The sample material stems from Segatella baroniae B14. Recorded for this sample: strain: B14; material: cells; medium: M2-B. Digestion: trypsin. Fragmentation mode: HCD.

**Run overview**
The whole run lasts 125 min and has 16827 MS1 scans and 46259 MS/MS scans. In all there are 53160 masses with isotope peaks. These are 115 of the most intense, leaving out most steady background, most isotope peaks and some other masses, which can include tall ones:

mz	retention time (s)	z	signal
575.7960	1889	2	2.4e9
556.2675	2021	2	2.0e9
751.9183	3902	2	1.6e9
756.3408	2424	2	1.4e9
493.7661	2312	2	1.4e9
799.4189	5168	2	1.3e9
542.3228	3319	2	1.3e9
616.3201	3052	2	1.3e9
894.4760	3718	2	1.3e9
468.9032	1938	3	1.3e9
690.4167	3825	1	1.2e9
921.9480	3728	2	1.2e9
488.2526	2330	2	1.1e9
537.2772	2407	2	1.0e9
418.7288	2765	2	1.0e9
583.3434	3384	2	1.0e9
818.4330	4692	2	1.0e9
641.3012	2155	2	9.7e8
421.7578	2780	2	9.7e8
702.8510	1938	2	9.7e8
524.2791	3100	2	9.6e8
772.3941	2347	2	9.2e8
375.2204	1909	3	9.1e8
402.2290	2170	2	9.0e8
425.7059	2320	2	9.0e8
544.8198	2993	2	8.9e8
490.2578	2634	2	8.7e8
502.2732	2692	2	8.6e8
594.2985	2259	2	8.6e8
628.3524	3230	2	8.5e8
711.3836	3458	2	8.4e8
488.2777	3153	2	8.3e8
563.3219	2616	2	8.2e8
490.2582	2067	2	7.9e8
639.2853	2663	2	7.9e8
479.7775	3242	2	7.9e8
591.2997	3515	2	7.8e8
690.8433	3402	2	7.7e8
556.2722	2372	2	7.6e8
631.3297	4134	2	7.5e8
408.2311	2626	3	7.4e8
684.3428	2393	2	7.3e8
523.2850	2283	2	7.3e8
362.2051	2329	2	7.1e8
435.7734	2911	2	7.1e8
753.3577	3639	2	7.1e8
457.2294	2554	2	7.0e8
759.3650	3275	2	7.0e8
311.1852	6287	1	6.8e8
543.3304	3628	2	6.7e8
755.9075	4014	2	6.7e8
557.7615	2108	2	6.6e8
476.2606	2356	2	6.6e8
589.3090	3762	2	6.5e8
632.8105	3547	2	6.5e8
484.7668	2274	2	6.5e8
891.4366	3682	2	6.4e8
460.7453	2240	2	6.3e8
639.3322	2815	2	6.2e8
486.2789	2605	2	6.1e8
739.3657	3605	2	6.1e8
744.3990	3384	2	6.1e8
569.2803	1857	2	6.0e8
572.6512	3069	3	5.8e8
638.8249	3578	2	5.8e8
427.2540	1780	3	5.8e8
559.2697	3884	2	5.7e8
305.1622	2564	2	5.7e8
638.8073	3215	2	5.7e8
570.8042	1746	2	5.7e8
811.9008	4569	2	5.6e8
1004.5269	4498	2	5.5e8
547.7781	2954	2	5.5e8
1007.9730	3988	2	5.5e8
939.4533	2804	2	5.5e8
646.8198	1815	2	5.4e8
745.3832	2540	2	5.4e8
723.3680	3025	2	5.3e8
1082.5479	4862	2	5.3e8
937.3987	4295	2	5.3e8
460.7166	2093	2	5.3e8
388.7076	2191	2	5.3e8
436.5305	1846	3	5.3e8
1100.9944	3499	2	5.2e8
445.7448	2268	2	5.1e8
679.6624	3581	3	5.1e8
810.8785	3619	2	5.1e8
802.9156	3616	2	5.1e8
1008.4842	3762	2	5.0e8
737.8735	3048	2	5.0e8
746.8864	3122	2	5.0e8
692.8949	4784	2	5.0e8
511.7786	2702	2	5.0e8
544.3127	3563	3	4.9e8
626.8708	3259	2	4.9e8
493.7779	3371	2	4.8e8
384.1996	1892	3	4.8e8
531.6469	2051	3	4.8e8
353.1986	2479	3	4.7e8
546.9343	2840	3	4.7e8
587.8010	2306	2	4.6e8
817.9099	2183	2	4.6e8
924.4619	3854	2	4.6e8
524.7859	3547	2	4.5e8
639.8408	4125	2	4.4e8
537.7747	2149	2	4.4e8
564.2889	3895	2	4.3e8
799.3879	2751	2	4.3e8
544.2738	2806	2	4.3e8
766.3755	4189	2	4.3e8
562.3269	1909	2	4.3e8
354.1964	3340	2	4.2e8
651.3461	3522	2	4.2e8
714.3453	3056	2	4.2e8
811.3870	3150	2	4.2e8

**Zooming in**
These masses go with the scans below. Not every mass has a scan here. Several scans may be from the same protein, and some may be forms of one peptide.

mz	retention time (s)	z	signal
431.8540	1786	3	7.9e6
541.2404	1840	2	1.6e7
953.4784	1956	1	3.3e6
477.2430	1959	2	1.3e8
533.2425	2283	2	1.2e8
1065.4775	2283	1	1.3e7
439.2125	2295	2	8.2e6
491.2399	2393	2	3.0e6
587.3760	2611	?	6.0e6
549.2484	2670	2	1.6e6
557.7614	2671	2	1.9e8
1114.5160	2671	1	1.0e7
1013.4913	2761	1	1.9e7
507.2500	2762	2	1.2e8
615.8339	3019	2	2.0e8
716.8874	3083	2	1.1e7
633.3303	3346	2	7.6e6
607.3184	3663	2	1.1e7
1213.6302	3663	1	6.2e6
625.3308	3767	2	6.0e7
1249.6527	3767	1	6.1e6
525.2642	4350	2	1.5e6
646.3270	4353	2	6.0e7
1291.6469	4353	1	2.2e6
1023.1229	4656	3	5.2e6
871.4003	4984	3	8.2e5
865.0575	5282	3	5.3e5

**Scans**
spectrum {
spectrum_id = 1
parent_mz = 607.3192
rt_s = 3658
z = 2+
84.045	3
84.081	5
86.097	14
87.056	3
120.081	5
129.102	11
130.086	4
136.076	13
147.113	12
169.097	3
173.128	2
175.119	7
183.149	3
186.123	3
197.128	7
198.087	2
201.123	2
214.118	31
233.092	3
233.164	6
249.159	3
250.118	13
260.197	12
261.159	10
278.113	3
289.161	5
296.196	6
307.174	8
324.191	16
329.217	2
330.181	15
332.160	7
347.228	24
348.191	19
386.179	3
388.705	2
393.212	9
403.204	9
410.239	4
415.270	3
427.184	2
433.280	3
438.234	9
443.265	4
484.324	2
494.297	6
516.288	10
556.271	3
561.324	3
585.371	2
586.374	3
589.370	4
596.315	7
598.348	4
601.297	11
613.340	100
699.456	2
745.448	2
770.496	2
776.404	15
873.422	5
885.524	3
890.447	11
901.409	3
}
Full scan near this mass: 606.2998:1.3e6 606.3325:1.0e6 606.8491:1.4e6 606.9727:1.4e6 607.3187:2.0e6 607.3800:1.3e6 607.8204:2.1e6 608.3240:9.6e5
Candidates, best first: {"[-17.0265]-QIVNYPLNNR": "very strong, 99%"}
Protein: Putative glycosyl hydrolase, family 13 (PBR_0338, D8DXY9, Segatella baroniae)
Annotation:
613.340: y5+
214.118: internal-VN
324.191: b3+
776.404: y6+
86.097: imm. L/I
250.118: internal-NY-CO
136.076: imm. Y
890.447: y7+
601.297: b5+
516.288: y4+
438.234: b4+
403.204: y3+
307.174: y5++
596.315: y5-NH3+
197.128: a2+
175.119: y1+
296.196: a3+
289.161: y2+
873.422: y7-NH3+
410.239: a4+
278.113: internal-NY
386.179: y3-NH3+
84.045: a1+
186.123: internal-VN-CO
87.056: imm. N
388.705: y6++

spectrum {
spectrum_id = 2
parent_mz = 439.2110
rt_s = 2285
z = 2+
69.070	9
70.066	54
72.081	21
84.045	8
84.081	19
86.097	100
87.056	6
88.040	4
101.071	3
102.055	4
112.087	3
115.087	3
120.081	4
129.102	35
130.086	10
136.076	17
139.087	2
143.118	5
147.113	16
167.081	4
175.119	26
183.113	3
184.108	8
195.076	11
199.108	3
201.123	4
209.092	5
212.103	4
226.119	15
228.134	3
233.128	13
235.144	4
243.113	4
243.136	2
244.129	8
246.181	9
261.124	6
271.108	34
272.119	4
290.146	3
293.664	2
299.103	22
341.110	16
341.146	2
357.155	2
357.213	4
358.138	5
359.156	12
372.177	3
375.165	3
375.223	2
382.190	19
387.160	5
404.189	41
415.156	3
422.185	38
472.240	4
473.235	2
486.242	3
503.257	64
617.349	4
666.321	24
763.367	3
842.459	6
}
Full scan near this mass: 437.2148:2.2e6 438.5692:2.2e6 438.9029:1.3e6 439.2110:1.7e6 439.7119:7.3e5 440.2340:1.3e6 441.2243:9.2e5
Candidates, best first: {"NPYVNDR": "very strong, 99%"}
Protein: Putative glycosyl hydrolase, family 13 (PBR_0338, D8DXY9, Segatella baroniae)
Annotation:
503.257: y4+
70.066: imm. P
404.189: y3+
175.119: y1+
666.321: y5+
72.081: imm. V
382.190: y6++
136.076: imm. Y
233.128: internal-PY-CO
195.076: b2-NH3+
184.108: a2+
87.056: a1+
261.124: internal-PY
358.138: b3-NH3+
387.160: y3-NH3+
88.040: imm. D
212.103: b2+
290.146: y2+
375.165: b3+
763.367: y6+
112.087: imm. R-NH3
357.155: b3-H2O+

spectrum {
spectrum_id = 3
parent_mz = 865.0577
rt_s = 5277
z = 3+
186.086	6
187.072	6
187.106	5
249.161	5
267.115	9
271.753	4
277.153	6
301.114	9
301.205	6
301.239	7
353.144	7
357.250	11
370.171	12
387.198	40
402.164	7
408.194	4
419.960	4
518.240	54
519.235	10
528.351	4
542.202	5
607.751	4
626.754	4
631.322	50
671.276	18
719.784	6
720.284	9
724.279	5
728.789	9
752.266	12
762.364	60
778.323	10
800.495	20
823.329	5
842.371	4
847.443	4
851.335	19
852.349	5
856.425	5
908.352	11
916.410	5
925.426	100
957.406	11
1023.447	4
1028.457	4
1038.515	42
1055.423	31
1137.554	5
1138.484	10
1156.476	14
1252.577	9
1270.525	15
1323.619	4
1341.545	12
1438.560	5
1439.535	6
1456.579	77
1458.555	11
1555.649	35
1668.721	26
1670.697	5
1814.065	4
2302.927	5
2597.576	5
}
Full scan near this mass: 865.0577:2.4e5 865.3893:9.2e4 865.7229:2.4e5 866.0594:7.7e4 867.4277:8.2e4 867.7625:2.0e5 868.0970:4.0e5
Candidates, best first: {"[-17.0265]-QMAGEDHVGFTNADVLYMLMPDR": "very strong, 99%"}
Protein: Putative glycosyl hydrolase, family 13 (PBR_0338, D8DXY9, Segatella baroniae)
Annotation:
925.426: y7+
1456.579: b14+
762.364: y6+
518.240: y4+
631.322: y5+
1038.515: y8+
387.198: y3+
1555.649: b15+
1055.423: b10+
1668.721: b16+
851.335: b8+
671.276: b13++
1270.525: b12+
1156.476: b11+
370.171: y3-NH3+
752.266: b7+
1341.545: b13+
908.352: b9+
1138.484: b11-H2O+
778.323: b15++
728.789: b14++
301.114: internal-NAD
720.284: b14-NH3++
402.164: internal-TNAD
277.153: internal-LY
1439.535: b14-NH3+
186.086: internal-NA
187.072: internal-GE
719.784: b14-H2O++
916.410: b17++
1438.560: b14-H2O+
249.161: internal-LY-CO
1323.619: y11+
408.194: internal-LYM
626.754: b12-H2O++

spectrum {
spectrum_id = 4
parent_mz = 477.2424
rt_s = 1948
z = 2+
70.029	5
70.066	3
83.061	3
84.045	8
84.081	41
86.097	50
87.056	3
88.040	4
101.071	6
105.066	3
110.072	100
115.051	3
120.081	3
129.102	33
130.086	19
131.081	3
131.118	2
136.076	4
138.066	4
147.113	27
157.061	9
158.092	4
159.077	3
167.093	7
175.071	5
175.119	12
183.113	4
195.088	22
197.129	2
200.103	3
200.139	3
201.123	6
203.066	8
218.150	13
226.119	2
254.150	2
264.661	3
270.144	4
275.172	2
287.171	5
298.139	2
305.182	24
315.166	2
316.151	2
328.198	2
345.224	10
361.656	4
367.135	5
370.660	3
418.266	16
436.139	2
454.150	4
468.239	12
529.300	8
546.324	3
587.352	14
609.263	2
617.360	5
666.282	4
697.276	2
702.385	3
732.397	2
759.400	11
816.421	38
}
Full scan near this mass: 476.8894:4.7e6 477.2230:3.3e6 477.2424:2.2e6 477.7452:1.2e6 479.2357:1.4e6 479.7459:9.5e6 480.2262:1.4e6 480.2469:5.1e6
Candidates, best first: {"HGGDLEGIR": "very strong, 99%"}
Protein: Putative glycosyl hydrolase, family 13 (PBR_0338, D8DXY9, Segatella baroniae)
Annotation:
110.072: imm. H
86.097: imm. L/I
816.421: y8+
195.088: b2+
587.352: y5+
175.119: y1+
468.239: p-H2O++
759.400: y7+
345.224: y3+
84.045: imm. E-H2O
167.093: a2+
367.135: b4+
88.040: imm. D
158.092: y1-NH3+
666.282: b7+
702.385: y6+
87.056: internal-GG-CO
115.051: internal-GG
328.198: y3-NH3+
609.263: b6+

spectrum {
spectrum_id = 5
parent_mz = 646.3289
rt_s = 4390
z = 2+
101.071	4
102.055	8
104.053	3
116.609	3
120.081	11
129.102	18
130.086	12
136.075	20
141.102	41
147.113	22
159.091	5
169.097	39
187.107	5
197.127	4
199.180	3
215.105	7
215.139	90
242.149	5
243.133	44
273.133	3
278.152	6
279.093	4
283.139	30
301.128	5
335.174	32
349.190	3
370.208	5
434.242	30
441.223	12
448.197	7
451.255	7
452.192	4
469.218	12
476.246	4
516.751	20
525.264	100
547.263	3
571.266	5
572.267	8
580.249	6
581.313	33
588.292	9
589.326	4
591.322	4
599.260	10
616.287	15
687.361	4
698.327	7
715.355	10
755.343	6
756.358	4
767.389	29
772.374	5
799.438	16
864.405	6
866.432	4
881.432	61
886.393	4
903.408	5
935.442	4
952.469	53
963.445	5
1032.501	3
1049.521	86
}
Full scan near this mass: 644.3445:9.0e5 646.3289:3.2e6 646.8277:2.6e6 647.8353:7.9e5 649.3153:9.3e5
Candidates, best first: {"IEPANWFVGMK": "very strong, 99%"}
Protein: Putative glycosyl hydrolase, family 13 (PBR_0338, D8DXY9, Segatella baroniae)
Annotation:
525.264: b5+
215.139: a2+
1049.521: y9+
881.432: y7+
952.469: y8+
243.133: b2+
141.102: internal-PA-CO
169.097: internal-PA
581.313: y5+
335.174: y3+
283.139: internal-PAN
434.242: y4+
767.389: y6+
147.113: y1+
516.751: y9-NH3++
129.102: y1-H2O+
616.287: internal-PANWF
130.086: y1-NH3+
469.218: internal-PANW
441.223: y7++
120.081: imm. F
715.355: internal-PANWFV
102.055: imm. E
448.197: internal-NWF
278.152: y2+
864.405: y7-NH3+
301.128: internal-NW
159.091: imm. W
935.442: y8-NH3+
104.053: imm. M
547.263: internal-NWFV
1032.501: y9-NH3+
273.133: internal-NW-CO

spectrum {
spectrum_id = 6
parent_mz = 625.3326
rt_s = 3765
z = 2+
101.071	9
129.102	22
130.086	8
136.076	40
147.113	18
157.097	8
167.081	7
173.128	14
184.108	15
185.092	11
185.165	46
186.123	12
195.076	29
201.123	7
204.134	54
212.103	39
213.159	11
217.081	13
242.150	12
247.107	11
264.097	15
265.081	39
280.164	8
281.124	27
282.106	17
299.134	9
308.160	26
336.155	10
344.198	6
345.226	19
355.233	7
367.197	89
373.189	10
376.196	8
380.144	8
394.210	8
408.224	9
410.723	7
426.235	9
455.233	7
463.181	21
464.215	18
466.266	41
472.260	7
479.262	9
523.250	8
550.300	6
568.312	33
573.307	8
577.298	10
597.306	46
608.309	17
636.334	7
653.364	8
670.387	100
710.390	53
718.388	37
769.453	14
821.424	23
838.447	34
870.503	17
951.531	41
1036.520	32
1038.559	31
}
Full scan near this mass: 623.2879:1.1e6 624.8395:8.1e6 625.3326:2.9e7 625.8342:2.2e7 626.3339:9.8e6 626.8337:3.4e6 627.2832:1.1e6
Candidates, best first: {"NPSLQLMVYGK": "very strong, 99%"}
Protein: Putative glycosyl hydrolase, family 13 (PBR_0338, D8DXY9, Segatella baroniae)
Annotation:
367.197: y3+
204.134: y2+
710.390: y6+
597.306: y5+
466.266: y4+
951.531: y8+
136.076: imm. Y
212.103: b2+
838.447: y7+
568.312: y10++
1038.559: y9+
195.076: b2-NH3+
281.124: b3-H2O+
821.424: y7-NH3+
129.102: y1-H2O+
147.113: y1+
282.106: b3-NH3+
184.108: a2+
173.128: internal-SL-CO
186.123: y2-H2O+
242.150: internal-LQ
185.092: internal-PS
373.189: internal-QLM
299.134: b3+
426.235: internal-PSLQ
101.071: imm. Q
394.210: b4-H2O+
130.086: y1-NH3+
653.364: b6+
157.097: internal-PS-CO
523.250: b5-NH3+
636.334: b6-NH3+
472.260: internal-QLMV
201.123: internal-SL
355.233: internal-LQL
167.081: internal-PS-H2O
344.198: internal-LMV
Likely also present: TDYTVPLDLGR, 2+, precursor 625.32. Ions: b2+ 217.081, y3+ 345.226, b3+ 380.144, y6+ 670.387, y7+ 769.453, y8+ 870.503

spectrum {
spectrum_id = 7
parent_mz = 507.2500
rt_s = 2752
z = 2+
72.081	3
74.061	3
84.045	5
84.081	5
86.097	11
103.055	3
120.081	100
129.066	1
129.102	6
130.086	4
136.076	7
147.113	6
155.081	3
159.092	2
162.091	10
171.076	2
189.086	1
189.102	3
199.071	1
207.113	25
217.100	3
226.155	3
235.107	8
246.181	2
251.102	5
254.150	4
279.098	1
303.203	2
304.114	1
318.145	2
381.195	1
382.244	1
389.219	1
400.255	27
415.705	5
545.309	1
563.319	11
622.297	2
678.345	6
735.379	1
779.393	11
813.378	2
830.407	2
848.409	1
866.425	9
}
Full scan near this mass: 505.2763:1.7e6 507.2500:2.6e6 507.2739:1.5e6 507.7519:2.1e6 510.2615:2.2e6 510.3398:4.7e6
Candidates, best first: {"FSTDYPGVK": "very strong, 99%"}
Protein: Putative glycosyl hydrolase, family 13 (PBR_0338, D8DXY9, Segatella baroniae)
Annotation:
120.081: imm. F
400.255: y4+
207.113: a2+
563.319: y5+
779.393: y7+
866.425: y8+
235.107: b2+
136.076: imm. Y
147.113: y1+
678.345: y6+
129.102: y1-H2O+
84.081: imm. K-NH3
251.102: internal-DY-CO
254.150: internal-PGV
130.086: y1-NH3+
74.061: imm. T
217.100: b2-H2O+
72.081: imm. V
155.081: internal-PG
246.181: y2+
303.203: y3+
318.145: b3-H2O+
171.076: internal-ST-H2O
304.114: internal-STD
279.098: internal-DY
189.086: internal-ST
381.195: y7-H2O++
848.409: y8-H2O+
382.244: y4-H2O+

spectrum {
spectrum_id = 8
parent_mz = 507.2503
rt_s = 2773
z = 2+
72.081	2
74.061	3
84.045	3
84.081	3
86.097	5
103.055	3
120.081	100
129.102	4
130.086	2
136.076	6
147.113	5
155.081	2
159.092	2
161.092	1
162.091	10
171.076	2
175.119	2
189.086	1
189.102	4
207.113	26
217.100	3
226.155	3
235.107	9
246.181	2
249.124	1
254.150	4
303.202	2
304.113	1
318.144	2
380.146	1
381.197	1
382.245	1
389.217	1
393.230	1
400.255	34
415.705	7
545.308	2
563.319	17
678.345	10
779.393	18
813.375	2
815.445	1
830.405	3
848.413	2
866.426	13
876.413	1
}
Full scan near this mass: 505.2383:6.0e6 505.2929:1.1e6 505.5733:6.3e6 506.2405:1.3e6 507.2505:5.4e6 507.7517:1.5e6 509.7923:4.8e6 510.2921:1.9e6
Same precursor as scan 7 and at about the same time. Shared peaks include that scan's y1+, y2+, y3+, y4+, y5+, y6+, y7+ and y8+.
Candidates, best first: {"FSTDYPGVK": "very strong, 99%"}
Protein: Putative glycosyl hydrolase, family 13 (PBR_0338, D8DXY9, Segatella baroniae)
Annotation:
120.081: imm. F
400.255: y4+
207.113: a2+
779.393: y7+
563.319: y5+
866.426: y8+
678.345: y6+
235.107: b2+
136.076: imm. Y
147.113: y1+
254.150: internal-PGV
129.102: y1-H2O+
74.061: imm. T
217.100: b2-H2O+
84.081: imm. K-NH3
130.086: y1-NH3+
155.081: internal-PG
72.081: imm. V
303.202: y3+
318.144: b3-H2O+
171.076: internal-ST-H2O
246.181: y2+
848.413: y8-H2O+
304.113: internal-STD
381.197: y7-H2O++
382.245: y4-H2O+
189.086: internal-ST
380.146: internal-TDY
161.092: internal-ST-CO

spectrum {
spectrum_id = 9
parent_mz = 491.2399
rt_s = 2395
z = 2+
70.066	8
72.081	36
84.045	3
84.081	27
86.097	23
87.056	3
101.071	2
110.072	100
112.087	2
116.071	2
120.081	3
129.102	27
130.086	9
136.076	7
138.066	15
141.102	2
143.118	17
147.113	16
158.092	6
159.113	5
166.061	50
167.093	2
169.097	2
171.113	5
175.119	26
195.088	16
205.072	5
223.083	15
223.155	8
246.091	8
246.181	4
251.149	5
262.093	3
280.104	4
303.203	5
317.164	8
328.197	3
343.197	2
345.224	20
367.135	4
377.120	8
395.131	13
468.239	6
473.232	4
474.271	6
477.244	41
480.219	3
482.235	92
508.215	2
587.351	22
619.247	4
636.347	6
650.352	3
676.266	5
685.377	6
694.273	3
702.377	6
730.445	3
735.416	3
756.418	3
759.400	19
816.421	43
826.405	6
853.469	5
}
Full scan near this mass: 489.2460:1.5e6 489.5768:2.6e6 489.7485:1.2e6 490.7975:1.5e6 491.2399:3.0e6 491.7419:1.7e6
Compared with scan 4, this peptide measures about 28.00 Da heavier. The peaks in common include that scan's y1+, y3+, y5+, y6+, y7+ and y8+. Shifted by that mass: that scan's b2+ to 223.083, b4+ to 395.131, b7+ to 694.273.
Candidates, best first: {"[+27.9949]-HGGDLEGIR": "strong, 90%"}
Protein: Putative glycosyl hydrolase, family 13 (PBR_0338, D8DXY9, Segatella baroniae)
Annotation:
110.072: imm. H
482.235: p-H2O++
166.061: b1+
816.421: y8+
175.119: y1+
86.097: imm. L/I
587.351: y5+
345.224: y3+
759.400: y7+
143.118: internal-GI-CO
195.088: a2+
223.083: b2+
138.066: a1+
395.131: b4+
377.120: b4-H2O+
158.092: y1-NH3+
474.271: y4+
702.377: y6+
171.113: internal-GI
676.266: b7-H2O+
205.072: b2-H2O+
280.104: b3+
367.135: a4+
619.247: b6-H2O+
328.197: y3-NH3+
480.219: a5+
262.093: b3-H2O+
84.045: imm. E-H2O
694.273: b7+
508.215: b5+
112.087: imm. R-NH3

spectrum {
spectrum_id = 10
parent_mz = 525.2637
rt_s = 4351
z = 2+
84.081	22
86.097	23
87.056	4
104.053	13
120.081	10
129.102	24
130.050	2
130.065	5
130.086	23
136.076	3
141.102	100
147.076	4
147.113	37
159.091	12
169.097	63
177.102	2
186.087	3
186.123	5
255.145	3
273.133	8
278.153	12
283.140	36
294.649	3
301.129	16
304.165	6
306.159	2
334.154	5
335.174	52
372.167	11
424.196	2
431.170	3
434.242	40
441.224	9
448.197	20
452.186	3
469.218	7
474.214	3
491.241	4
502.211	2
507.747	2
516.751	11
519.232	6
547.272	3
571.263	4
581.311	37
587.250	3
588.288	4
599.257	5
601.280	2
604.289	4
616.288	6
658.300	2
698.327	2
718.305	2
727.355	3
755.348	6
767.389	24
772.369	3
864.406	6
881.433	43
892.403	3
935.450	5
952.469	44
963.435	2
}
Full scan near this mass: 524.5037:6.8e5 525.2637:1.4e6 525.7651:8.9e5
Against scan 5, the neutral mass is about 242.13 Da lighter. Shared peaks include scan 5's y2+, y3+, y4+, y5+, y6+, y7+, y7++ and y8+. Moved by the same mass: scan 5's b5+ to 283.140 (b3+ here).
Candidates, best first: {"PANWFVGMK": "very strong, 99%"}
Protein: Putative glycosyl hydrolase, family 13 (PBR_0338, D8DXY9, Segatella baroniae)
Annotation:
141.102: a2+
169.097: b2+
335.174: y3+
952.469: y8+
881.433: y7+
434.242: y4+
581.311: y5+
147.113: y1+
283.140: b3+
129.102: y1-H2O+
767.389: y6+
130.086: y1-NH3+
84.081: imm. K-NH3
448.197: internal-NWF
301.129: internal-NW
104.053: imm. M
159.091: imm. W
278.153: y2+
372.167: internal-ANW
516.751: p-NH3++
120.081: imm. F
441.224: y7++
273.133: internal-NW-CO
469.218: b4+
304.165: internal-FVG
864.406: y7-NH3+
755.348: b7-NH3+
519.232: internal-ANWF
616.288: b5+
334.154: internal-WF
935.450: y8-NH3+
599.257: b5-NH3+
588.288: a5+
87.056: imm. N
186.087: internal-AN
772.369: b7+
255.145: a3+
306.159: internal-WF-CO
698.327: b6-NH3+

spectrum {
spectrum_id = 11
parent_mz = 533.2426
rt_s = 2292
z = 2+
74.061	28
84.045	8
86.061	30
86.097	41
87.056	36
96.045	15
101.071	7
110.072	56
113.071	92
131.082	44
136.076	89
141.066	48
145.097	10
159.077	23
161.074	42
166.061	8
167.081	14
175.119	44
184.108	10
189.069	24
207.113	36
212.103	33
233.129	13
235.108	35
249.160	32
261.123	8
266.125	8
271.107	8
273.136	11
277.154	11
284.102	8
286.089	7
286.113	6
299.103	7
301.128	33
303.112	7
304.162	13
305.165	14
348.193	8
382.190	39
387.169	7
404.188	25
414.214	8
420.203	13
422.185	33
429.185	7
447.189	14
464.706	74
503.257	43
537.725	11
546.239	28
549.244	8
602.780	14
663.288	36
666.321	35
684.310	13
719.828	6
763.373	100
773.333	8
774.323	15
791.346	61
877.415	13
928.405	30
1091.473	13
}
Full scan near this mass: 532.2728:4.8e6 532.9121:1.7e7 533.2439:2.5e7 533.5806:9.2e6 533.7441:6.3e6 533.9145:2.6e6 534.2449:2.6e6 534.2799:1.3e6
Relative to scan 2, the neutral mass is about 188.06 Da heavier. Recurring here: scan 2's y1+, y3+, y4+, y5+, y6+ and y6++.
Candidates, best first: {"GMNPYVNDR": "very strong, 99%"}
Protein: Putative glycosyl hydrolase, family 13 (PBR_0338, D8DXY9, Segatella baroniae)
Annotation:
763.373: y6+
136.076: imm. Y
175.119: y1+
503.257: y4+
161.074: a2+
382.190: y6++
87.056: imm. N
666.321: y5+
404.188: y3+
189.069: b2+
877.415: y7+
303.112: b3+
286.089: b3-NH3+
Likely also present: GTAYIYHQNENMR, 3+, precursor 532.91. Ions: b2+ 159.077, y3+ 420.203, y4+ 549.244, y5+ 663.288, y6+ 791.346, y7+ 928.405, y8+ 1091.473

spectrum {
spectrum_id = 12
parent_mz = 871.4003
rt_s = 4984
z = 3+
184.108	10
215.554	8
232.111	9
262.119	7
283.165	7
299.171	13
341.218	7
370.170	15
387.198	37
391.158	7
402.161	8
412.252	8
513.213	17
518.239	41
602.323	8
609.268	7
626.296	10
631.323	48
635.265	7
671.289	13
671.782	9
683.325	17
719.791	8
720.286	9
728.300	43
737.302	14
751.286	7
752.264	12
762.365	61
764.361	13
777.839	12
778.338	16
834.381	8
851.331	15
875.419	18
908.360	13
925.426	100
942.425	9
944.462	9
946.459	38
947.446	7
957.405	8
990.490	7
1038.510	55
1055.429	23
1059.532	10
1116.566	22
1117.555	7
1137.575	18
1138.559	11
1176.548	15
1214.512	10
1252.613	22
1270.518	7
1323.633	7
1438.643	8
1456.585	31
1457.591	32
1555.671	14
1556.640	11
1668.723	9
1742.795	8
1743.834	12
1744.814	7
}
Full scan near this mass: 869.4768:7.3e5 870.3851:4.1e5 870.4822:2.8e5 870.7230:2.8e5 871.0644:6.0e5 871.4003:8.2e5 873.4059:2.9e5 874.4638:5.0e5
Candidates, best first: {"QMAGEDHVGFTNADVLYMLMPDR via the M+2 peak": "strong, 90%"}
Protein: Putative glycosyl hydrolase, family 13 (PBR_0338, D8DXY9, Segatella baroniae)
Annotation:
925.426: y7+
762.365: y6+
1038.510: y8+
631.323: y5+
728.300: b14-H2O++
518.239: y4+
387.198: y3+
1457.591: b14-NH3+ 13C
1456.585: b14-NH3+
1055.429: b10-NH3+
1252.613: y10+
1137.575: y9+
778.338: b15-H2O++ 13C
851.331: b8-NH3+
370.170: y3-NH3+
737.302: b14++
908.360: b9-NH3+
752.264: b7-NH3+
777.839: b15-H2O++
1668.723: b16-NH3+
232.111: a2+
834.381: b16-H2O++
402.161: internal-TNAD
1323.633: y11+
1270.518: b12-NH3+
635.265: b12-H2O++
751.286: b7-H2O+

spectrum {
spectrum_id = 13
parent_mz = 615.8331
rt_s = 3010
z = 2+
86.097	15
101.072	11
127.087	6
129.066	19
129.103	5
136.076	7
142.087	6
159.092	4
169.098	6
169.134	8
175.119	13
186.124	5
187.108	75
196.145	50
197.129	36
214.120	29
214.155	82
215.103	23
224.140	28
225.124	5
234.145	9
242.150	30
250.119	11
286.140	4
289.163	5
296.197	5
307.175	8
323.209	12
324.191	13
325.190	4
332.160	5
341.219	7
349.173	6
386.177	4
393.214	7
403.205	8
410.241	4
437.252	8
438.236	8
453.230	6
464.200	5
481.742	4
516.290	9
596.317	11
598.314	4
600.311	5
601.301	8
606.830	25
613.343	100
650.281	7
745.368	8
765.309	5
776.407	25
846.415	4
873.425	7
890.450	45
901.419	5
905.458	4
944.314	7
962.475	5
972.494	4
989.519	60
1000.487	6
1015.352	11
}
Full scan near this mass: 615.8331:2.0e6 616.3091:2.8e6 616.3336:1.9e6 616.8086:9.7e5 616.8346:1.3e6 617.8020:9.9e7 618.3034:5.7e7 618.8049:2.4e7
Compared with scan 1, this peptide measures about 17.03 Da heavier. Recurring here: that scan's y1+, y2+, y3+, y4+, y5+, y5++, y6+ and y7+. Moved by the same mass: that scan's b3+ to 341.219.
Candidates, best first: {"QIVNYPLNNR": "very strong, 99%"}
Protein: Putative glycosyl hydrolase, family 13 (PBR_0338, D8DXY9, Segatella baroniae)
Annotation:
613.343: y5+
214.155: a2+
989.519: y8+
890.450: y7+
242.150: b2+
214.120: internal-VN
224.140: b2-H2O+
776.407: y6+
606.830: p-H2O++
86.097: imm. L/I
324.191: b3-NH3+
175.119: y1+
323.209: b3-H2O+
101.072: a1+
596.317: y5-NH3+
516.290: y4+
307.175: y5++
601.301: b5-NH3+
403.205: y3+
437.252: b4-H2O+
438.236: b4-NH3+
341.219: b3+
136.076: imm. Y
873.425: y7-NH3+
289.163: y2+
186.124: internal-VN-CO
225.124: b2-NH3+
600.311: b5-H2O+
972.494: y8-NH3+
325.190: internal-PLN
386.177: y3-NH3+

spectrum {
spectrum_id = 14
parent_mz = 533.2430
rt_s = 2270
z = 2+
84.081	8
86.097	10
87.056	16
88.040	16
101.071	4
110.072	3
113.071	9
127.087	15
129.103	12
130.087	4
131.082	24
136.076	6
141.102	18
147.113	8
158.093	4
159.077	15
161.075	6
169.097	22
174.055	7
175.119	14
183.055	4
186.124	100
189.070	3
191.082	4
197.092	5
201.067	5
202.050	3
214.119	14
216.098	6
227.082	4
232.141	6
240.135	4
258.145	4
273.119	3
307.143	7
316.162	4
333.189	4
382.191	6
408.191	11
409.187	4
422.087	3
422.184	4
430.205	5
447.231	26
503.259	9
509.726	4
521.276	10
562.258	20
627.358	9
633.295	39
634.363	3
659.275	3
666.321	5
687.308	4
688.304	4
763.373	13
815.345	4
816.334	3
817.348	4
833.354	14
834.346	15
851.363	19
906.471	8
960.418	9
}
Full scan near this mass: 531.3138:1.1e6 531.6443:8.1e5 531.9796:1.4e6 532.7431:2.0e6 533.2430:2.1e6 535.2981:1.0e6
Same precursor as scan 11 and at about the same time. Recurring here: scan 11's b2+, y1+, y4+, y5+, y6+ and y6++.
Candidates, best first: {"GMNPYVNDR": "strong, 90%"}
Protein: Putative glycosyl hydrolase, family 13 (PBR_0338, D8DXY9, Segatella baroniae)
Annotation:
88.040: imm. D
87.056: imm. N
175.119: y1+
763.373: y6+
503.259: y4+
161.075: a2+
382.191: y6++
136.076: imm. Y
430.205: y7-H2O++
666.321: y5+
158.093: y1-NH3+
189.070: b2+
273.119: y2-NH3+

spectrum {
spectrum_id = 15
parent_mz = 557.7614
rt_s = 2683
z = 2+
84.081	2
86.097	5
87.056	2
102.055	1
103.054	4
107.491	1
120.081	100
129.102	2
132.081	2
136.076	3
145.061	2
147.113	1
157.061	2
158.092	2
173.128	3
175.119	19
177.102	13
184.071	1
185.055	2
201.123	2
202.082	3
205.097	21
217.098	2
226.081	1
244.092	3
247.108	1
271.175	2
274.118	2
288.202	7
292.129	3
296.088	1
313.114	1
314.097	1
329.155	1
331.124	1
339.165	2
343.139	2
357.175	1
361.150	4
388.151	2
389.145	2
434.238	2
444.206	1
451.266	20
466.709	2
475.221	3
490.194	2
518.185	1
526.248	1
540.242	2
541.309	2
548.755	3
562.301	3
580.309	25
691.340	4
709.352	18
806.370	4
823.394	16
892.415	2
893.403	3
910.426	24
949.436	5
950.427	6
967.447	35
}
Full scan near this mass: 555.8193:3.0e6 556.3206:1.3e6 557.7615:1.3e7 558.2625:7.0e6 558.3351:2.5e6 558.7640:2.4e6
Candidates, best first: {"FGSNEEYIR": "very strong, 99%"}
Protein: Putative glycosyl hydrolase, family 13 (PBR_0338, D8DXY9, Segatella baroniae)
Annotation:
120.081: imm. F
967.447: y8+
580.309: y4+
910.426: y7+
205.097: b2+
451.266: y3+
175.119: y1+
709.352: y5+
823.394: y6+
177.102: a2+
288.202: y2+
950.427: y8-NH3+
86.097: imm. L/I
949.436: y8-H2O+
691.340: y5-H2O+
806.370: y6-NH3+
292.129: b3+
244.092: internal-NE
202.082: internal-SN
475.221: y8-H2O++
893.403: y7-NH3+
562.301: y4-H2O+
136.076: imm. Y
548.755: p-H2O++
145.061: internal-GS
271.175: y2-NH3+
87.056: imm. N
274.118: b3-H2O+
892.415: y7-H2O+
158.092: y1-NH3+
389.145: b4-NH3+
434.238: y3-NH3+
226.081: internal-NE-H2O
184.071: internal-SN-H2O
331.124: internal-SNE
102.055: imm. E
518.185: b5-NH3+
313.114: internal-SNE-H2O

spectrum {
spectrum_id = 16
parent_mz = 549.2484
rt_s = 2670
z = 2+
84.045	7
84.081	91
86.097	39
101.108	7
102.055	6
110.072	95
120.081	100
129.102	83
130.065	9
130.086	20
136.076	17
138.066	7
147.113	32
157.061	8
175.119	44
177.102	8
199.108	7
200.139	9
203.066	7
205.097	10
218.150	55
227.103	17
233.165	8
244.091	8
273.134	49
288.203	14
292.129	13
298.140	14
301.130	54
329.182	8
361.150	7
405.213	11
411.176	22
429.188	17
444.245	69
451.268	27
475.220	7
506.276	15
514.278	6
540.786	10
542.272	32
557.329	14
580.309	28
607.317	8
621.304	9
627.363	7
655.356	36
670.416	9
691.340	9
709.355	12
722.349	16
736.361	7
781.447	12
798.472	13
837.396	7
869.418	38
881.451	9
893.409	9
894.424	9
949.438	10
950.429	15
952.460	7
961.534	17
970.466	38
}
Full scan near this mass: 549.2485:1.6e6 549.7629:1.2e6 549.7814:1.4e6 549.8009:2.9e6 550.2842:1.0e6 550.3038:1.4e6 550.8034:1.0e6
Compared with scan 15, the neutral mass is about 17.03 Da lighter. The peaks in common include that scan's b2+, b3+, y1+, y2+, y3+, y4+ and y5+. Shifted by that mass: that scan's y7+ to 893.409, y8+ to 950.429.
Candidates, best first: {"FGSN[-17.0265]EEYIR": "strong, 90%"}
Protein: Putative glycosyl hydrolase, family 13 (PBR_0338, D8DXY9, Segatella baroniae)
Annotation:
120.081: imm. F
175.119: y1+
86.097: imm. L/I
580.309: y4+
451.268: y3+
136.076: imm. Y
950.429: y8+
288.203: y2+
292.129: b3+
709.355: y5+
205.097: b2+
893.409: y7+
691.340: y5-H2O+
177.102: a2+
84.045: imm. E-H2O
102.055: imm. E

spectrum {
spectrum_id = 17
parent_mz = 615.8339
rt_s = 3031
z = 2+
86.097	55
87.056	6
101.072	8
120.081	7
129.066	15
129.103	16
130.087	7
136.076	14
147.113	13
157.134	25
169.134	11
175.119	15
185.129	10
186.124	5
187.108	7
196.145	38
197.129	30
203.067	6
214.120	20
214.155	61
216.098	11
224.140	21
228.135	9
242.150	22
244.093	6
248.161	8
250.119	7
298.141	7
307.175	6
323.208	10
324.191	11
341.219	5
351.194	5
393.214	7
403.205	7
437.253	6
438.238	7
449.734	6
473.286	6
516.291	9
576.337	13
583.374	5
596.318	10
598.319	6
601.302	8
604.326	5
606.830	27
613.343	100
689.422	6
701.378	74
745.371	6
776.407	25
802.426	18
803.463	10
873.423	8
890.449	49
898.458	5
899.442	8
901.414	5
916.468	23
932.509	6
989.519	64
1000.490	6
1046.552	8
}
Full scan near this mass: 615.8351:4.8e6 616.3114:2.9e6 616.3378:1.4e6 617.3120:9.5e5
Same precursor as scan 13 and at about the same time. Recurring here: that scan's y1+, y3+, y4+, y5+, y5++, y6+, y7+ and y8+.
Candidates, best first: {"QIVNYPLNNR": "very strong, 99%"}
Protein: Putative glycosyl hydrolase, family 13 (PBR_0338, D8DXY9, Segatella baroniae)
Annotation:
613.343: y5+
989.519: y8+
214.155: a2+
86.097: imm. L/I
890.449: y7+
606.830: p-H2O++
776.407: y6+
242.150: b2+
224.140: b2-H2O+
214.120: internal-VN
175.119: y1+
136.076: imm. Y
324.191: b3-NH3+
323.208: b3-H2O+
596.318: y5-NH3+
228.135: internal-LN
516.291: y4+
873.423: y7-NH3+
601.302: b5-NH3+
101.072: a1+
403.205: y3+
438.238: b4-NH3+
87.056: imm. N
437.253: b4-H2O+
307.175: y5++
186.124: internal-VN-CO
341.219: b3+

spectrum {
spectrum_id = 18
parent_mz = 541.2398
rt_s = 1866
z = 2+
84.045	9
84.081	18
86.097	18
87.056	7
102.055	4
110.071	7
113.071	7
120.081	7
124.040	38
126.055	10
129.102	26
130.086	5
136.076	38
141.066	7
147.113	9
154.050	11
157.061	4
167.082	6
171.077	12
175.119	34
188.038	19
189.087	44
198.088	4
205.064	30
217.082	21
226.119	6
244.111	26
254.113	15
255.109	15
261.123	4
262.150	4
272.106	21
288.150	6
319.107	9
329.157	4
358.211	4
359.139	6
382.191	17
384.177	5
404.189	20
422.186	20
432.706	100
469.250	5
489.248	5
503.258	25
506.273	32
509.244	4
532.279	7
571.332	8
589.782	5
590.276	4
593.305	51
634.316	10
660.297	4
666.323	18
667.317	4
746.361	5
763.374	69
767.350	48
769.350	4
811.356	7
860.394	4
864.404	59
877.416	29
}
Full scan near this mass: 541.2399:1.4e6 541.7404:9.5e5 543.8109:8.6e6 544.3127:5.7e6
Compared with scan 14, this peptide measures about 15.99 Da heavier. Shared peaks include scan 14's y1+, y4+, y5+, y6+ and y6++. Shifted by that mass: that scan's b2+ to 205.064.
Candidates, best first: {"GM[+15.9949]NPYVNDR": "very strong, 99%"}
Protein: Putative glycosyl hydrolase, family 13 (PBR_0338, D8DXY9, Segatella baroniae)
Annotation:
763.374: y6+
136.076: imm. Y
175.119: y1+
205.064: b2+
877.416: y7+
503.258: y4+
404.189: y3+
666.323: y5+
382.191: y6++
255.109: b3-CH4SO+
319.107: b3+
141.066: b2-CH4SO+
87.056: imm. N
359.139: internal-M[+15.9949]NP
860.394: y7-NH3+
509.244: p-CH4SO++

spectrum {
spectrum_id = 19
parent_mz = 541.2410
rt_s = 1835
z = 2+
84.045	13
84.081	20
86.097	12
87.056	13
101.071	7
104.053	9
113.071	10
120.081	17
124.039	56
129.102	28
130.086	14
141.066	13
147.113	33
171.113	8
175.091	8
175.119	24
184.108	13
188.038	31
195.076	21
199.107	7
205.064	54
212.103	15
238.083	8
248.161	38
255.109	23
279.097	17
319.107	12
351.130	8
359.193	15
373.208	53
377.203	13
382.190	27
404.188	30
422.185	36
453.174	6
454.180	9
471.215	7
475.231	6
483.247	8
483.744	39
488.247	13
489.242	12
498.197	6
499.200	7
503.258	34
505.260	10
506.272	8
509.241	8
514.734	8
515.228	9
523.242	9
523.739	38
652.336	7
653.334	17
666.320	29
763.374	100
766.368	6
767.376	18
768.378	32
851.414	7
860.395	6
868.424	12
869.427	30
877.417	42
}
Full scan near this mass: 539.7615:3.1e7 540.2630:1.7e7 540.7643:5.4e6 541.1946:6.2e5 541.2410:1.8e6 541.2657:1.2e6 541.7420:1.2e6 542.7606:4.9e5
The same precursor as scan 18. The peaks in common include scan 18's b3+, y1+, y3+, y4+, y5+, y6+, y6++ and y7+.
Candidates, best first: {"GM[+15.9949]NPYVNDR": "very strong, 99%"}
Protein: Putative glycosyl hydrolase, family 13 (PBR_0338, D8DXY9, Segatella baroniae)
Annotation:
763.374: y6+
205.064: b2+
877.417: y7+
503.258: y4+
404.188: y3+
666.320: y5+
382.190: y6++
175.119: y1+
255.109: b3-CH4SO+
87.056: imm. N
141.066: b2-CH4SO+
319.107: b3+
104.053: imm. M
515.228: b5-CH4SO+
509.241: p-CH4SO++
860.395: y7-NH3+

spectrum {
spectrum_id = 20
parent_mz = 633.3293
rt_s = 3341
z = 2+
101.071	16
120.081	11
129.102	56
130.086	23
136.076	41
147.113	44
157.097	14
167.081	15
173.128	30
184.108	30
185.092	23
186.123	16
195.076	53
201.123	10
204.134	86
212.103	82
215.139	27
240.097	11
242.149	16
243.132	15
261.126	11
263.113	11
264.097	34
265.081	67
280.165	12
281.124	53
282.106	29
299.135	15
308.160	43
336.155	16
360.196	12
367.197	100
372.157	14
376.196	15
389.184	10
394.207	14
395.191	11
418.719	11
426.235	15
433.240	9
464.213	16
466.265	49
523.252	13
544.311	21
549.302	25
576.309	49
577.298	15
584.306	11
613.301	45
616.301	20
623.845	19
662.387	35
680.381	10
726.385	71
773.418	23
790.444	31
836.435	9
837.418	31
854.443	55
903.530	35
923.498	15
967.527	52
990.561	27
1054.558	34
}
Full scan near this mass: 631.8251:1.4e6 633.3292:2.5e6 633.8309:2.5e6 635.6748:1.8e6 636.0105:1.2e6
Against scan 6, this peptide measures about 15.99 Da heavier. The peaks in common include that scan's b2+, b3+, y1+, y2+, y3+ and y4+. Shifted by that mass: scan 6's y5+ to 613.301, y6+ to 726.385, y7+ to 854.443, y8+ to 967.527, y9+ to 1054.558.
Candidates, best first: {"NPSLQLM[+15.9949]VYGK": "very strong, 99%"}
Protein: Putative glycosyl hydrolase, family 13 (PBR_0338, D8DXY9, Segatella baroniae)
Annotation:
367.197: y3+
204.134: y2+
212.103: b2+
726.385: y6+
129.102: y1-H2O+
854.443: y7+
281.124: b3-H2O+
195.076: b2-NH3+
967.527: y8+
466.265: y4+
576.309: y10++
613.301: y5+
147.113: y1+
136.076: imm. Y
662.387: y6-CH4SO+
903.530: y8-CH4SO+
1054.558: y9+
837.418: y7-NH3+
790.444: y7-CH4SO+
184.108: a2+
173.128: internal-SL-CO
282.106: b3-NH3+
990.561: y9-CH4SO+
549.302: y5-CH4SO+
130.086: y1-NH3+
185.092: internal-PS
544.311: y10-CH4SO++
101.071: imm. Q
186.123: y2-H2O+
242.149: internal-LQ
299.135: b3+
167.081: internal-PS-H2O
426.235: internal-PSLQ
394.207: b4-H2O+
157.097: internal-PS-CO
523.252: b5-NH3+
360.196: internal-LM[+15.9949]V
395.191: b4-NH3+
261.126: internal-LM[+15.9949]
201.123: internal-SL
389.184: internal-QLM[+15.9949]

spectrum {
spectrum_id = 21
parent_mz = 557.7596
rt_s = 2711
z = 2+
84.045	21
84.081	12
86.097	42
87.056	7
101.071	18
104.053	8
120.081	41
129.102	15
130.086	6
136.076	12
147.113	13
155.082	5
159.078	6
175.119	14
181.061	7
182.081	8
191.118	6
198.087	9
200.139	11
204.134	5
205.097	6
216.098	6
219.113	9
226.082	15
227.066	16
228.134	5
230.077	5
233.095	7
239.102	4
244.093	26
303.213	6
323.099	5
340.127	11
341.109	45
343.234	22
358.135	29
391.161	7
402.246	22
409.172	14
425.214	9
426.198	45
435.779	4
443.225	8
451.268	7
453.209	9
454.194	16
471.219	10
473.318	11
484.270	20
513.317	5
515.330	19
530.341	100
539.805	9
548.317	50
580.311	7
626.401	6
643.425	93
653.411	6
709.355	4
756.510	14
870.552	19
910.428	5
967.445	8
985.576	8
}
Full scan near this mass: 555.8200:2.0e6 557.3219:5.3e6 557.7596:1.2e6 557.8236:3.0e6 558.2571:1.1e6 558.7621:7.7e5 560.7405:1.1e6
The same precursor as scan 15 and at about the same time. Shared peaks include that scan's b2+, y1+, y3+, y4+, y5+, y7+ and y8+.
Candidates, best first: {"FGSNEEYIR": "strong, 90%"}
Protein: Putative glycosyl hydrolase, family 13 (PBR_0338, D8DXY9, Segatella baroniae)
Annotation:
86.097: imm. L/I
120.081: imm. F
84.045: imm. E-H2O
175.119: y1+
136.076: imm. Y
967.445: y8+
451.268: y3+
87.056: imm. N
580.311: y4+
205.097: b2+
910.428: y7+
709.355: y5+
Likely also present: QDNILGGIRK, 2+, precursor 557.32. Ions: y1+ 147.113, b2+ 244.093, y2+ 303.213, b3+ 358.135, b4+ 471.219, y4+ 473.318, y5+ 530.341, y6+ 643.425, y7+ 756.510, y8+ 870.552, y9+ 985.576

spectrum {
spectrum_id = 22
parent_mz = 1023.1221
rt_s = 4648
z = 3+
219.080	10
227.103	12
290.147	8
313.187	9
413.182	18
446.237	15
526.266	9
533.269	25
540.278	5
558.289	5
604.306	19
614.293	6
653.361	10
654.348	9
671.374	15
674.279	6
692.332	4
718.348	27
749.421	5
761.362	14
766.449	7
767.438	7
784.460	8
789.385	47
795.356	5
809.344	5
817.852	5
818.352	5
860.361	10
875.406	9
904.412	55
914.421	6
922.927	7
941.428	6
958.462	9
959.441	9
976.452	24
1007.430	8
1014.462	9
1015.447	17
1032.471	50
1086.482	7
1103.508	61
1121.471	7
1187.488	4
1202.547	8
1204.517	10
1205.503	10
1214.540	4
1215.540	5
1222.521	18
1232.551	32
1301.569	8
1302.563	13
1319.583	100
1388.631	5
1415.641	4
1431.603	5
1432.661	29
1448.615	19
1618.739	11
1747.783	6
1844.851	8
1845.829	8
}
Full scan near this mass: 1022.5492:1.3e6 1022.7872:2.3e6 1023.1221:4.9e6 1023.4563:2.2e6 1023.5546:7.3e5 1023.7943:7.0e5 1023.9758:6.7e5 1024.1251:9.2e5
Candidates, best first: {"DMPSKDWFNTPEWLSEAQDANASGVDR via the M+1 peak": "very strong, 99%"}
Protein: Putative glycosyl hydrolase, family 13 (PBR_0338, D8DXY9, Segatella baroniae)
Annotation:
1319.583: b11+
1103.508: y11+
904.412: y9+
1032.471: y10+
789.385: y8+
1232.551: y12+
1432.661: y14+
718.348: y7+
533.269: y5+
1448.615: b12+
604.306: y6+
1222.521: b10+
413.182: internal-PEW
1015.447: y10-NH3+
446.237: y4+
761.362: internal-PSKDWF
1302.563: b11-H2O+ 13C
227.103: internal-PE
1618.739: y15+
1205.503: b10-NH3+
1204.517: b10-H2O+
219.080: a2+
860.361: b7+
526.266: internal-PEWL
313.187: internal-PSK
1014.462: y10-H2O+
1007.430: b8+
1301.569: b11-H2O+
1844.851: y17+
290.147: y2+
1121.471: b9+
922.927: y17++
1086.482: y11-NH3+
614.293: internal-PSKDW
1747.783: b14+
674.279: b6+
1215.540: y12-H2O+ 13C
818.352: b13++ 13C
817.852: b13++
1431.603: b12-NH3+
809.344: b13-NH3++
1415.641: y14-NH3+
1214.540: y12-H2O+

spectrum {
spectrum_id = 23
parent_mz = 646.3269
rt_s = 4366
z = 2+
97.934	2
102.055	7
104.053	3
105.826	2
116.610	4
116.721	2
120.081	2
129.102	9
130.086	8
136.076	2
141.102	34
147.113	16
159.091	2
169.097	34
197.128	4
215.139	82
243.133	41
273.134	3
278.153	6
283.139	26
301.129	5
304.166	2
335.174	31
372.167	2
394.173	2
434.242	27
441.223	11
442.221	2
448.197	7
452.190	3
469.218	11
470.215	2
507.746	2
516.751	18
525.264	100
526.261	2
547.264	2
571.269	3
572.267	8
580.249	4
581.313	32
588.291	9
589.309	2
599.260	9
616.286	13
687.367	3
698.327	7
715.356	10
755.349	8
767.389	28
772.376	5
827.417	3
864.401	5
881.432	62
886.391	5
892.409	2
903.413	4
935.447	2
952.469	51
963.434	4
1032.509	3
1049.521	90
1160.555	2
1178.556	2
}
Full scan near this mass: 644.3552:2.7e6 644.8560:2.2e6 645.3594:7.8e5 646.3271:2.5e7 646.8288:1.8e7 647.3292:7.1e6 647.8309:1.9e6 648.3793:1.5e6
The same precursor as scan 5 and at about the same time. Shared peaks include scan 5's y3+, y4+, y5+, y6+, y7+, y7++, y8+ and y9+.
Candidates, best first: {"IEPANWFVGMK": "very strong, 99%"}
Protein: Putative glycosyl hydrolase, family 13 (PBR_0338, D8DXY9, Segatella baroniae)
Annotation:
525.264: b5+
1049.521: y9+
215.139: a2+
881.432: y7+
952.469: y8+
243.133: b2+
141.102: internal-PA-CO
169.097: internal-PA
581.313: y5+
335.174: y3+
767.389: y6+
434.242: y4+
283.139: internal-PAN
516.751: y9-NH3++
147.113: y1+
616.286: internal-PANWF
469.218: internal-PANW
441.223: y7++
715.356: internal-PANWFV
129.102: y1-H2O+
130.086: y1-NH3+
448.197: internal-NWF
102.055: imm. E
278.153: y2+
301.129: internal-NW
864.401: y7-NH3+
273.134: internal-NW-CO
104.053: imm. M
159.091: imm. W
1178.556: y10+
935.447: y8-NH3+
547.264: internal-NWFV
120.081: imm. F
372.167: internal-ANW
304.166: internal-FVG
1160.555: y10-H2O+

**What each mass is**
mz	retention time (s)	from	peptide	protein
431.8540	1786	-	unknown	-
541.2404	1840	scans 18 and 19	GM[+15.9949]NPYVNDR	Putative glycosyl hydrolase, family 13 (D8DXY9)
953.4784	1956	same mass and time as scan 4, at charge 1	HGGDLEGIR	Putative glycosyl hydrolase, family 13 (D8DXY9)
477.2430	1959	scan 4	HGGDLEGIR	Putative glycosyl hydrolase, family 13 (D8DXY9)
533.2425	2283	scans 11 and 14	GMNPYVNDR	Putative glycosyl hydrolase, family 13 (D8DXY9)
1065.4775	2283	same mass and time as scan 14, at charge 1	GMNPYVNDR	Putative glycosyl hydrolase, family 13 (D8DXY9)
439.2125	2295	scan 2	NPYVNDR	Putative glycosyl hydrolase, family 13 (D8DXY9)
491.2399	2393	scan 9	[+27.9949]-HGGDLEGIR	Putative glycosyl hydrolase, family 13 (D8DXY9)
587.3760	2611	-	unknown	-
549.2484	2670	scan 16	FGSN[-17.0265]EEYIR	Putative glycosyl hydrolase, family 13 (D8DXY9)
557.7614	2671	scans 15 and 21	FGSNEEYIR	Putative glycosyl hydrolase, family 13 (D8DXY9)
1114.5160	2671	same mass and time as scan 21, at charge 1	FGSNEEYIR	Putative glycosyl hydrolase, family 13 (D8DXY9)
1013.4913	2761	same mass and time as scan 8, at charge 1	FSTDYPGVK	Putative glycosyl hydrolase, family 13 (D8DXY9)
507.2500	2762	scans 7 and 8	FSTDYPGVK	Putative glycosyl hydrolase, family 13 (D8DXY9)
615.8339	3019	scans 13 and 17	QIVNYPLNNR	Putative glycosyl hydrolase, family 13 (D8DXY9)
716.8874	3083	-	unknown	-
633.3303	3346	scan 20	NPSLQLM[+15.9949]VYGK	Putative glycosyl hydrolase, family 13 (D8DXY9)
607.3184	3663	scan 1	[-17.0265]-QIVNYPLNNR	Putative glycosyl hydrolase, family 13 (D8DXY9)
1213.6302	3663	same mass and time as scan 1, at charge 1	[-17.0265]-QIVNYPLNNR	Putative glycosyl hydrolase, family 13 (D8DXY9)
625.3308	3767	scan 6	NPSLQLMVYGK	Putative glycosyl hydrolase, family 13 (D8DXY9)
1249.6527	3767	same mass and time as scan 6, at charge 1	NPSLQLMVYGK	Putative glycosyl hydrolase, family 13 (D8DXY9)
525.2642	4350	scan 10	PANWFVGMK	Putative glycosyl hydrolase, family 13 (D8DXY9)
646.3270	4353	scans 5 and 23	IEPANWFVGMK	Putative glycosyl hydrolase, family 13 (D8DXY9)
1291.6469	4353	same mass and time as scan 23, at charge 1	IEPANWFVGMK	Putative glycosyl hydrolase, family 13 (D8DXY9)
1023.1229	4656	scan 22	DMPSKDWFNTPEWLSEAQDANASGVDR via the M+1 peak	Putative glycosyl hydrolase, family 13 (D8DXY9)
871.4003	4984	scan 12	QMAGEDHVGFTNADVLYMLMPDR via the M+2 peak	Putative glycosyl hydrolase, family 13 (D8DXY9)
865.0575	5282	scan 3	[-17.0265]-QMAGEDHVGFTNADVLYMLMPDR	Putative glycosyl hydrolase, family 13 (D8DXY9)

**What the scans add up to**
- Scans 1, 2, 3, 4, 5, 6, 7, 8, 9, 10, 11, 12, 13, 14, 15, 16, 17, 18, 19, 20, 21, 22 and 23: 11 peptides of Putative glycosyl hydrolase, family 13 (PBR_0338, D8DXY9, Segatella baroniae). These scans cover residues 25-46, 53-61, 95-127, 140-148, 155-163, 211-219 and 249-275 of its 637 residues.